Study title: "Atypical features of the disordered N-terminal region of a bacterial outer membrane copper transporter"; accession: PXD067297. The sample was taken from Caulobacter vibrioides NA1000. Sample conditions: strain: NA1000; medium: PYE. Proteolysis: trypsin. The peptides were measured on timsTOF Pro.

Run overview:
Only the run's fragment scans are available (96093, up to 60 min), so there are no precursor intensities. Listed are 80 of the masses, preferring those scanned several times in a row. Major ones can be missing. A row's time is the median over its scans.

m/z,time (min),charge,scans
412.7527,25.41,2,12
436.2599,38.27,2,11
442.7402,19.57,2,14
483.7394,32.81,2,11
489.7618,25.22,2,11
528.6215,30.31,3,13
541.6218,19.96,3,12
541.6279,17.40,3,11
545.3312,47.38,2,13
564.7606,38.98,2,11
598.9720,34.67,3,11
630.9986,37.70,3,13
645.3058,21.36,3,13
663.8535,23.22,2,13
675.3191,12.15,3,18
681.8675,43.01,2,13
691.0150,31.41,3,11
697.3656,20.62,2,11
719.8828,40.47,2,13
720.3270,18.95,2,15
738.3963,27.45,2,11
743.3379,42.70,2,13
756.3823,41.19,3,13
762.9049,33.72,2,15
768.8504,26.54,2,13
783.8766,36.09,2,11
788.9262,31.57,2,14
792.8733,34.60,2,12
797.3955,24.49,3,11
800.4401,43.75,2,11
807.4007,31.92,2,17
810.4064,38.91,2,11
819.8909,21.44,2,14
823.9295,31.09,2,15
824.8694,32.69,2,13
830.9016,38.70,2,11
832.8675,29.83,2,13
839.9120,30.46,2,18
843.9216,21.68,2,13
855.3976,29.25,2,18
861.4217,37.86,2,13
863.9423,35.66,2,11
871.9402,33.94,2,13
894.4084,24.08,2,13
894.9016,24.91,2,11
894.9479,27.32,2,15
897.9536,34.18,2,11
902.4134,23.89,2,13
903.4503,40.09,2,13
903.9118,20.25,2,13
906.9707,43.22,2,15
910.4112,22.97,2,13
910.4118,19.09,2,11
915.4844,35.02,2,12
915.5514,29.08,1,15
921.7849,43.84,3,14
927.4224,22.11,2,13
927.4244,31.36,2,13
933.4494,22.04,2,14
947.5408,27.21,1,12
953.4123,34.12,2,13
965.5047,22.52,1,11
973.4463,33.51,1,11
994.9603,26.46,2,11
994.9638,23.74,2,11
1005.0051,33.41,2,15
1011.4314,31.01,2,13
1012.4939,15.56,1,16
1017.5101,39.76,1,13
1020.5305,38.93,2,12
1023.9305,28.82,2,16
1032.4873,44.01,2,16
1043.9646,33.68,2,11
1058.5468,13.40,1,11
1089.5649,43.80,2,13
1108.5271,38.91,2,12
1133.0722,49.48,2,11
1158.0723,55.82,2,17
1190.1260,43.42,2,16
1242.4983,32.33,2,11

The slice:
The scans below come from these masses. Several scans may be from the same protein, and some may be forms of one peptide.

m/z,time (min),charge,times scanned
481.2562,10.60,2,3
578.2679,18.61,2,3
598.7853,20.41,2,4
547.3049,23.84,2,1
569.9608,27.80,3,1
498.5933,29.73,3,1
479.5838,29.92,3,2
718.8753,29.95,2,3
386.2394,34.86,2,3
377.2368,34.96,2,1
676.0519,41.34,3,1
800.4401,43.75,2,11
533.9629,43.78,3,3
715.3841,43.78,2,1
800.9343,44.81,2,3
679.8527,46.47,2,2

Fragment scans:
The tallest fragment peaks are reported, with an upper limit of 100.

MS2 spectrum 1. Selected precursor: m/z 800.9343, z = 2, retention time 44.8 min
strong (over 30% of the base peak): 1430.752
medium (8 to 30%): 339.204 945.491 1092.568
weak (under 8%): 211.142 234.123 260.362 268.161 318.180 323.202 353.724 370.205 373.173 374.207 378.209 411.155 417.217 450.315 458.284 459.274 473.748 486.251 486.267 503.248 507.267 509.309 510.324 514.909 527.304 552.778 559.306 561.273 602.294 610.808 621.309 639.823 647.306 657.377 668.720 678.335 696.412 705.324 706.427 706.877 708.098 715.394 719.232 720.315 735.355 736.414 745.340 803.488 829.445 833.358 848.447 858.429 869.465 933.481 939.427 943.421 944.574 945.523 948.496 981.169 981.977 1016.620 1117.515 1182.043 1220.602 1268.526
Candidate: AVPIQFPIGSESN[Deamidated]LK [75%]; or none of these [25%]
Source protein: Elongation factor G (fusA, B8H414), if the peptide is right
Annotated peaks: 678.34 -> y_6 | 735.36 -> y_7 | 848.45 -> y_8 | 945.49 -> y_9 | 1092.57 -> y_10 | 1220.60 -> y_11 | 610.81 -> y_11++ | 1430.75 -> y_13 | 268.16 -> b_3 | 509.31 -> b_5 | 602.29 -> y_11-NH3++ | 706.88 -> y_13-H2O++ | 736.41 -> b_7-NH3 | 339.20 -> PIQ internal | 696.41 -> PIQFPI internal

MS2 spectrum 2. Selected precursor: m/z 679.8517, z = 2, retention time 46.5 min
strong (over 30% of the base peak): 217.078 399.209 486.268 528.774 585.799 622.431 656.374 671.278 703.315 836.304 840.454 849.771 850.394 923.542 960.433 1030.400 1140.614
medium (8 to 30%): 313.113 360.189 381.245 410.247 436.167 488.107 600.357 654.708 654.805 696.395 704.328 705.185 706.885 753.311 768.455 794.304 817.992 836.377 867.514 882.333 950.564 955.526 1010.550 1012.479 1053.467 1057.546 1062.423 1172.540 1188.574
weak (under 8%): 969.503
Candidate: AVPIQFPIGSESN [99%]
Source protein: Elongation factor G (fusA, B8H414)
Annotated peaks: 436.17 -> y_4 | 703.32 -> y_7 | 850.39 -> y_8 | 1188.57 -> y_11 | 381.25 -> b_4 | 656.37 -> b_6 | 923.54 -> b_9 | 1010.55 -> b_10 | 960.43 -> y_9-H2O | 486.27 -> PIQF internal

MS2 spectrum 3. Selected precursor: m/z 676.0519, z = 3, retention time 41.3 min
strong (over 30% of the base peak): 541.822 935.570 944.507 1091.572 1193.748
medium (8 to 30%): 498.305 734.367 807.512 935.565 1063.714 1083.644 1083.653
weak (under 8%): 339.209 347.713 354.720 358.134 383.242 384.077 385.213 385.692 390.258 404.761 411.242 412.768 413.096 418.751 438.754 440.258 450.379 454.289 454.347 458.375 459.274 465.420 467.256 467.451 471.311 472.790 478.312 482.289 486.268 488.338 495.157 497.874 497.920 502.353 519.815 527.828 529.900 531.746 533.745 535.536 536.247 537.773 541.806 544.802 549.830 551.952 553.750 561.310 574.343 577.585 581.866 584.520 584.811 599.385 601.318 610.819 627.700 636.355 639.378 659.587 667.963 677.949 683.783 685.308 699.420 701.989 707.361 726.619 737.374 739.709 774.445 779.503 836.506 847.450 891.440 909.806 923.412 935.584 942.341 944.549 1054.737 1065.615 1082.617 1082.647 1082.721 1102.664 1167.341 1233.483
Candidate: LGAK[Carbamidomethyl]AVPIQFPIGSESNLK [30%]; or [Carbamidomethyl]-LGAKAVPIQFPIGSESNLK [10%]; or none of these [60%]
Positional isomers that this scan does not fully resolve.
Source protein: Elongation factor G (fusA, B8H414), if the peptide is right
Annotated peaks (first sequence): 734.37 -> y_7 | 847.45 -> y_8 | 944.51 -> y_9 | 1091.57 -> y_10 | 498.31 -> b_5 | 347.71 -> b_7++ | 807.51 -> b_8 | 935.57 -> b_9 | 1082.65 -> b_10 | 541.82 -> b_10++ | 537.77 -> y_10-NH3++ | 601.32 -> y_11-H2O++ | 339.21 -> b_7-NH3++ | 459.27 -> b_9-H2O++ | 1065.62 -> b_10-NH3 | 774.45 -> b_15-H2O++ | 486.27 -> PIQF internal

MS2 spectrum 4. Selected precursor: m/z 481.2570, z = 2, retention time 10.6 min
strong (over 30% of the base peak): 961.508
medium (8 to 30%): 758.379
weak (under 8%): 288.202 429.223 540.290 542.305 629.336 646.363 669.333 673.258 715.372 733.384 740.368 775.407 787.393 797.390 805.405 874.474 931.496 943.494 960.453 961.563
Candidate: SVESIRDR [99%]
Source protein: Elongation factor G (fusA, B8H414)
Annotated peaks: 646.36 -> y_5 | 775.41 -> y_6 | 874.47 -> y_7 | 787.39 -> b_7 | 429.22 -> y_3-NH3 | 542.31 -> y_4-NH3 | 629.34 -> y_5-NH3 | 758.38 -> y_6-NH3 | 961.51 -> p
Probable second peptide in the scan: YGAEHDIR [z=2] - 288.20 -> y_2 | 540.29 -> y_4 | 669.33 -> y_5 | 673.26 -> b_6 | 740.37 -> y_6 | 797.39 -> y_7

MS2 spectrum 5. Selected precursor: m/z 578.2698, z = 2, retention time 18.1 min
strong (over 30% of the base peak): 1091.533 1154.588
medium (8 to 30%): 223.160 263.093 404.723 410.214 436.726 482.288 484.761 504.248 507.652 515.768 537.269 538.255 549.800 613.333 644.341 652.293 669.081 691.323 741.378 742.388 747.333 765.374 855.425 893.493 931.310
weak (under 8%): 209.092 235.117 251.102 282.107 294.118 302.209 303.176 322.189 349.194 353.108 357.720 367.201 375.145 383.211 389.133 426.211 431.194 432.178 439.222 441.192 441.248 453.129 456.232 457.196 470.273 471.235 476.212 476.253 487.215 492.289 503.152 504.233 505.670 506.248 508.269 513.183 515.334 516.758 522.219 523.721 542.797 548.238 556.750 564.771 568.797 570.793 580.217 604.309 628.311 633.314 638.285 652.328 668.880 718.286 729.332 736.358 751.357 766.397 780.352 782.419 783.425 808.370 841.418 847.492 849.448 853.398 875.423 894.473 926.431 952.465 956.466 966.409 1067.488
Candidate: M[Oxidation]DKIGADFDK [90%]
Source protein: Elongation factor G (fusA, B8H414)
Annotated peaks: 652.29 -> y_6 | 765.37 -> y_7 | 504.25 -> b_4 | 747.33 -> b_7 | 487.22 -> b_4-NH3 | 729.33 -> b_7-H2O | 476.25 -> a_4

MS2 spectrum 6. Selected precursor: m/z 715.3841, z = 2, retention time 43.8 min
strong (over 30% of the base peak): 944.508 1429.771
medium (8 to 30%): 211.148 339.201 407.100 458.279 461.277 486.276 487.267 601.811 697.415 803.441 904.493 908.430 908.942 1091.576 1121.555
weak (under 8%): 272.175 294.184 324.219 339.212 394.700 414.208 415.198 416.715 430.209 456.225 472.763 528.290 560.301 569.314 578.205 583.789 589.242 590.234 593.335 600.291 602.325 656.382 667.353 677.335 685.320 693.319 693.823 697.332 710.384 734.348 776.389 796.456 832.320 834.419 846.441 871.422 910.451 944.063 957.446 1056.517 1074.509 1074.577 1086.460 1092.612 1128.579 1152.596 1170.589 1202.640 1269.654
Candidate: PIQFPIGSESNLK [98%]
Source protein: Elongation factor G (fusA, B8H414)
Annotated peaks: 461.28 -> y_4 | 677.34 -> y_6 | 944.51 -> y_9 | 472.76 -> y_9++ | 1091.58 -> y_10 | 339.20 -> b_3 | 486.28 -> b_4 | 1056.52 -> b_10 | 1170.59 -> b_11 | 601.81 -> y_11-NH3++ | 458.28 -> a_4 | 1429.77 -> p

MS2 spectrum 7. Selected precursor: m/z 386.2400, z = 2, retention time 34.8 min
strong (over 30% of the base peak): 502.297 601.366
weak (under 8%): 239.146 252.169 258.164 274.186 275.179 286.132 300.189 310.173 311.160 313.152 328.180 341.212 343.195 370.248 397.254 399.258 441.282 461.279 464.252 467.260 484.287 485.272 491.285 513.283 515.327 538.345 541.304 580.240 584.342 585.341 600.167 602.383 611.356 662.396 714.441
Candidate: GLVDLVR [99%]
Source protein: Elongation factor G (fusA, B8H414)
Annotated peaks: 274.19 -> y_2 | 502.30 -> y_4 | 601.37 -> y_5 | 714.44 -> y_6 | 370.25 -> y_3-NH3 | 484.29 -> y_4-H2O | 485.27 -> y_4-NH3 | 584.34 -> y_5-NH3 | 252.17 -> b_3-H2O

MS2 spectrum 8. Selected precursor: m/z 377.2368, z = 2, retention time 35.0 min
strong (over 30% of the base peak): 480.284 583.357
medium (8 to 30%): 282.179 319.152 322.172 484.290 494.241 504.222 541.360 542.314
Candidate: GLVD[Dehydrated]LVR [85%]; or none of these [15%]
Source protein: Elongation factor G (fusA, B8H414)
Annotated peaks: 484.29 -> y_4 | 583.36 -> y_5 | 480.28 -> b_5

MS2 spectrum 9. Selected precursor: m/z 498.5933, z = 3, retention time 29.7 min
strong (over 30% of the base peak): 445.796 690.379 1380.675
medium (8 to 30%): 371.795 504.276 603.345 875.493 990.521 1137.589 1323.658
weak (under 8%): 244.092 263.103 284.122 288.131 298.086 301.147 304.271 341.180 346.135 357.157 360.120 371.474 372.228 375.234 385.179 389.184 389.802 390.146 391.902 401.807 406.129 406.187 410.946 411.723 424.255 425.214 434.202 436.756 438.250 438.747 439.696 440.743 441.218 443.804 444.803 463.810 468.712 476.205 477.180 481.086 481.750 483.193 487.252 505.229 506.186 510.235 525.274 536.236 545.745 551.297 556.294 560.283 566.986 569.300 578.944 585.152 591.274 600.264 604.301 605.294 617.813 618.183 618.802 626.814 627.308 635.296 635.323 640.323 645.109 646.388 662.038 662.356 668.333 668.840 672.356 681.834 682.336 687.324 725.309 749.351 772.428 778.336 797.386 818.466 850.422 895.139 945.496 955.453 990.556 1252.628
Candidate: IGADFDK[Carbamidomethyl]SVESIR [75%]; or none of these [25%]
Source protein: Elongation factor G (fusA, B8H414), if the peptide is right
Annotated peaks: 375.23 -> y_3 | 504.28 -> y_4 | 603.35 -> y_5 | 690.38 -> y_6 | 875.49 -> y_7 | 438.25 -> y_7++ | 990.52 -> y_8 | 1137.59 -> y_9 | 569.30 -> y_9++ | 1252.63 -> y_10 | 626.81 -> y_10++ | 1323.66 -> y_11 | 1380.68 -> y_12 | 487.25 -> y_4-NH3 | 617.81 -> y_10-H2O++ | 681.83 -> y_12-H2O++ | 682.34 -> y_12-NH3++ | 244.09 -> GAD internal | 263.10 -> DF internal

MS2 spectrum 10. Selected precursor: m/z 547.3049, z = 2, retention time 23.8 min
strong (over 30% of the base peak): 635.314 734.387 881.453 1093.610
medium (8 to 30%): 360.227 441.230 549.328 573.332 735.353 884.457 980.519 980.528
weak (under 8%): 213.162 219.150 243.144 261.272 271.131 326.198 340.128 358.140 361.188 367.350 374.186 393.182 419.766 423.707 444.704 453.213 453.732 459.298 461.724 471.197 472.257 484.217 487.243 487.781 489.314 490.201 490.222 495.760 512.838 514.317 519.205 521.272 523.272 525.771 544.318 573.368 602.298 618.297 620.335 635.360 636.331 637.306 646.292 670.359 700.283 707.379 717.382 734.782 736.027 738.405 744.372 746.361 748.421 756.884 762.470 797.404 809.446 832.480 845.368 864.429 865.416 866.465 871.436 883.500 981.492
Candidate: IVFVNKMDK [99%]
Source protein: Elongation factor G (fusA, B8H414)
Annotated peaks: 393.18 -> y_3 | 521.27 -> y_4 | 635.31 -> y_5 | 734.39 -> y_6 | 881.45 -> y_7 | 441.23 -> y_7++ | 980.52 -> y_8 | 213.16 -> b_2 | 360.23 -> b_3 | 459.30 -> b_4 | 573.33 -> b_5 | 832.48 -> b_7 | 618.30 -> y_5-NH3 | 864.43 -> y_7-NH3 | 1093.61 -> p | 243.14 -> NK internal | 361.19 -> FVN internal | 374.19 -> NKM internal

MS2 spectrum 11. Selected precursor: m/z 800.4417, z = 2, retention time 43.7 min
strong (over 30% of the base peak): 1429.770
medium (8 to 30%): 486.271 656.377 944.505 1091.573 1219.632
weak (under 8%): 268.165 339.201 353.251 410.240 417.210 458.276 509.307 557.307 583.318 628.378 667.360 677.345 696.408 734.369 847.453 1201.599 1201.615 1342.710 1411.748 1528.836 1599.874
Against scan 6, the neutral mass is about 170.12 Da heavier. Recurring here: that scan's y_6, y_9 and y_10. Shifted by that mass: scan 6's b_3 to 509.31 (b_5 here), b_4 to 656.38 (b_6 here).
Candidate: AVPIQFPIGSESNLK [99%]
Source protein: Elongation factor G (fusA, B8H414)
Annotated peaks: 677.35 -> y_6 | 734.37 -> y_7 | 847.45 -> y_8 | 944.51 -> y_9 | 1091.57 -> y_10 | 1219.63 -> y_11 | 1429.77 -> y_13 | 1528.84 -> y_14 | 268.17 -> b_3 | 509.31 -> b_5 | 656.38 -> b_6 | 1201.62 -> y_11-H2O | 1411.75 -> y_13-H2O | 628.38 -> a_6 | 1599.87 -> p | 339.20 -> PIQ internal | 486.27 -> PIQF internal | 696.41 -> PIQFPI internal

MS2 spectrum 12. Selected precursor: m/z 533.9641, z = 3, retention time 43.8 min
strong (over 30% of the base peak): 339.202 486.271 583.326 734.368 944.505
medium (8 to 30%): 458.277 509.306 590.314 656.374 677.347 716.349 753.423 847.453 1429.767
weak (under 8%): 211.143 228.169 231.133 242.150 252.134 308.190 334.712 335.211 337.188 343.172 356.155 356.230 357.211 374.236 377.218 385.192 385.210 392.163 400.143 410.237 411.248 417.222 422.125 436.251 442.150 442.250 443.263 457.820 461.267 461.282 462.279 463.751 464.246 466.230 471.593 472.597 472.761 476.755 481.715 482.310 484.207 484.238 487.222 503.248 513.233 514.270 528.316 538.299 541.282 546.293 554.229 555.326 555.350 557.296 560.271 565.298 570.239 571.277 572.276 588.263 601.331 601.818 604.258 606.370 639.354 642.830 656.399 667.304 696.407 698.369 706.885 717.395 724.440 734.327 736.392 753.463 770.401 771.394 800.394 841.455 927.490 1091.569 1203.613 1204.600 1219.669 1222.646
Same neutral mass as scan 11, in a different charge state and at about the same time. The peaks in common include that scan's b_5, b_6, y_6, y_7, y_8, y_9, y_10 and y_13.
Candidate: AVPIQFPIGSESNLK [99%]
Source protein: Elongation factor G (fusA, B8H414)
Annotated peaks: 374.24 -> y_3 | 461.27 -> y_4 | 590.31 -> y_5 | 677.35 -> y_6 | 734.37 -> y_7 | 847.45 -> y_8 | 944.51 -> y_9 | 472.76 -> y_9++ | 1091.57 -> y_10 | 546.29 -> y_10++ | 1429.77 -> y_13 | 509.31 -> b_5 | 656.37 -> b_6 | 753.42 -> b_7 | 356.23 -> y_3-H2O | 357.21 -> y_3-NH3 | 443.26 -> y_4-H2O | 716.35 -> y_7-H2O | 927.49 -> y_9-NH3 | 463.75 -> y_9-H2O++ | 464.25 -> y_9-NH3++ | 601.82 -> y_11-NH3++ | 706.89 -> y_13-NH3++ | 639.35 -> b_6-NH3 | 736.39 -> b_7-NH3 | 211.14 -> PI internal | 242.15 -> IQ internal | 339.20 -> PIQ internal | 484.24 -> PIGSE internal | 486.27 -> PIQF internal | 583.33 -> PIQFP internal | 696.41 -> PIQFPI internal

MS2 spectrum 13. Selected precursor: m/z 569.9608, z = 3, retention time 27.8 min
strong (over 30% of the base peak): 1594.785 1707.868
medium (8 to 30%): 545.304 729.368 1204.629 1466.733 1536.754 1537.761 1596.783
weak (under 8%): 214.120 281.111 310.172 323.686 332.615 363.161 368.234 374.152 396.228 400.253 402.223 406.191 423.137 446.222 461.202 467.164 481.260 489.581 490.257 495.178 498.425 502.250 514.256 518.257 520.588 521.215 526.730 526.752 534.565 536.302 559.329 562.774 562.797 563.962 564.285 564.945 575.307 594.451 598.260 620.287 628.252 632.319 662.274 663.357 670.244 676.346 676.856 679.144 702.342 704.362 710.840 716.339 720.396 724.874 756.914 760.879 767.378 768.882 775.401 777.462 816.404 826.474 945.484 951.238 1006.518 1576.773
Candidate: IGADFDKSVESIRDR [99%]
Source protein: Elongation factor G (fusA, B8H414)
Annotated peaks: 559.33 -> y_4 | 323.69 -> y_5++ | 775.40 -> y_6 | 481.26 -> y_8++ | 545.30 -> y_9++ | 1204.63 -> y_10 | 676.35 -> y_11++ | 1466.73 -> y_12 | 489.58 -> y_12+++ | 1537.76 -> y_13 | 1594.79 -> y_14 | 767.38 -> b_14++ | 536.30 -> y_9-H2O++ | 724.87 -> y_12-H2O++ | 760.88 -> y_13-NH3++ | 1576.77 -> y_14-H2O | 729.37 -> b_7-H2O | 816.40 -> b_8-H2O | 563.96 -> p-H2O+++ | 564.29 -> p-NH3+++ | 1707.87 -> p

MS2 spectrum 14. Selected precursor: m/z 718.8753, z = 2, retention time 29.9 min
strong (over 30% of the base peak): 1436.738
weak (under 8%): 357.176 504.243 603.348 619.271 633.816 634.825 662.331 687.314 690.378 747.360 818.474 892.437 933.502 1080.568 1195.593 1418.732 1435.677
Candidate: IGADFDKSVESIR [99%]
Source protein: Elongation factor G (fusA, B8H414)
Annotated peaks: 603.35 -> y_5 | 690.38 -> y_6 | 818.47 -> y_7 | 933.50 -> y_8 | 1080.57 -> y_9 | 1195.59 -> y_10 | 633.82 -> y_11++ | 662.33 -> y_12++ | 357.18 -> b_4 | 504.24 -> b_5 | 619.27 -> b_6 | 747.36 -> b_7 | 1436.74 -> p

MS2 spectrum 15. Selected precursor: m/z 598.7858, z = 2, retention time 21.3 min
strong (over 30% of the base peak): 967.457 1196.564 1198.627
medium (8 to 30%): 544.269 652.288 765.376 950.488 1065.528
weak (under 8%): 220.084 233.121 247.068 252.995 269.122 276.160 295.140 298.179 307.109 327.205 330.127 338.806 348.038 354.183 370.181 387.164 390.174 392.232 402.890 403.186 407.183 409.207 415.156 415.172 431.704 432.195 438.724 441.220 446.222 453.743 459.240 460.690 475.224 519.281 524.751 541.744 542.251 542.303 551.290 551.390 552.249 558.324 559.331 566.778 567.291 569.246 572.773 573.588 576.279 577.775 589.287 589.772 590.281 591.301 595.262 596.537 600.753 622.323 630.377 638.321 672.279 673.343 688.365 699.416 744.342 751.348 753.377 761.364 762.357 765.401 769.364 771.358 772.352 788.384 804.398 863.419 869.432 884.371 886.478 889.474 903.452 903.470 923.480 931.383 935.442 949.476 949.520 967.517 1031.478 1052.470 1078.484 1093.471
Candidate: MDK[Carbamidomethyl]IGADFDK [75%]; or none of these [25%]
Source protein: Elongation factor G (fusA, B8H414), if the peptide is right
Annotated peaks: 409.21 -> y_3 | 595.26 -> y_5 | 652.29 -> y_6 | 765.38 -> y_7 | 950.49 -> y_8 | 1065.53 -> y_9 | 432.20 -> b_3 | 673.34 -> b_6 | 935.44 -> b_8 | 524.75 -> y_9-NH3++ | 415.17 -> b_3-NH3 | 589.77 -> p-H2O++ | 590.28 -> p-NH3++ | 1196.56 -> p

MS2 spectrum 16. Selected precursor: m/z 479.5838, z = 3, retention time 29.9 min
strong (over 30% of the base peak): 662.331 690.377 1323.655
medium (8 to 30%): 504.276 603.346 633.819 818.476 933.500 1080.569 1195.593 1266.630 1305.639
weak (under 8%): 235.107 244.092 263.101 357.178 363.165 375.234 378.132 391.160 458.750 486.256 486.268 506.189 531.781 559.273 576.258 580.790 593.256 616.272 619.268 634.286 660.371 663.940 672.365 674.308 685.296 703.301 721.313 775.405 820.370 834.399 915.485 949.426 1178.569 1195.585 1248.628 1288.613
Same neutral mass as scan 14, at another charge and at about the same time. Shared peaks include scan 14's y_5, y_6, y_7, y_8, y_9, y_10, y_11++ and y_12++.
Candidate: IGADFDKSVESIR [99%]
Source protein: Elongation factor G (fusA, B8H414)
Annotated peaks: 375.23 -> y_3 | 504.28 -> y_4 | 603.35 -> y_5 | 690.38 -> y_6 | 818.48 -> y_7 | 933.50 -> y_8 | 1080.57 -> y_9 | 1195.59 -> y_10 | 1266.63 -> y_11 | 633.82 -> y_11++ | 1323.66 -> y_12 | 662.33 -> y_12++ | 357.18 -> b_4 | 619.27 -> b_6 | 834.40 -> b_8 | 486.27 -> y_4-H2O | 672.37 -> y_6-H2O | 915.49 -> y_8-H2O | 531.78 -> y_9-H2O++ | 1178.57 -> y_10-NH3 | 1248.63 -> y_11-H2O | 1305.64 -> y_12-H2O | 235.11 -> DF-CO internal | 244.09 -> GAD internal | 263.10 -> DF internal | 378.13 -> DFD internal | 391.16 -> GADF internal

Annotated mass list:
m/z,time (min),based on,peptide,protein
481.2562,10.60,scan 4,SVESIRDR,fusA
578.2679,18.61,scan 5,M[Oxidation]DKIGADFDK,fusA
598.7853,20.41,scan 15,MDK[Carbamidomethyl]IGADFDK (uncertain),"fusA, if the peptide is right"
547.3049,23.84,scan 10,IVFVNKMDK,fusA
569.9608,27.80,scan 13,IGADFDKSVESIRDR,fusA
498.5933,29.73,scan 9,IGADFDK[Carbamidomethyl]SVESIR (uncertain),"fusA, if the peptide is right"
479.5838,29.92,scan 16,IGADFDKSVESIR,fusA
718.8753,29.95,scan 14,IGADFDKSVESIR,fusA
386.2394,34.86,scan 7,GLVDLVR,fusA
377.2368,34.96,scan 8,GLVD[Dehydrated]LVR,fusA
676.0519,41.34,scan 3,LGAK[Carbamidomethyl]AVPIQFPIGSESNLK (only a guess),"fusA, if the peptide is right"
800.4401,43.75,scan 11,AVPIQFPIGSESNLK,fusA
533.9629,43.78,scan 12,AVPIQFPIGSESNLK,fusA
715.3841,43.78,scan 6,PIQFPIGSESNLK,fusA
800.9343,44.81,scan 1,AVPIQFPIGSESN[Deamidated]LK (uncertain),"fusA, if the peptide is right"
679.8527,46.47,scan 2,AVPIQFPIGSESN,fusA

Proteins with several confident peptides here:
- Scans 2, 4, 5, 6, 7, 8, 10, 11, 12, 13, 14 and 16: 9 peptides of Elongation factor G (fusA, B8H414). These scans cover residues 131-154 and 159-180 of its 692 residues. Scans 1, 3, 9 and 15 may belong here too.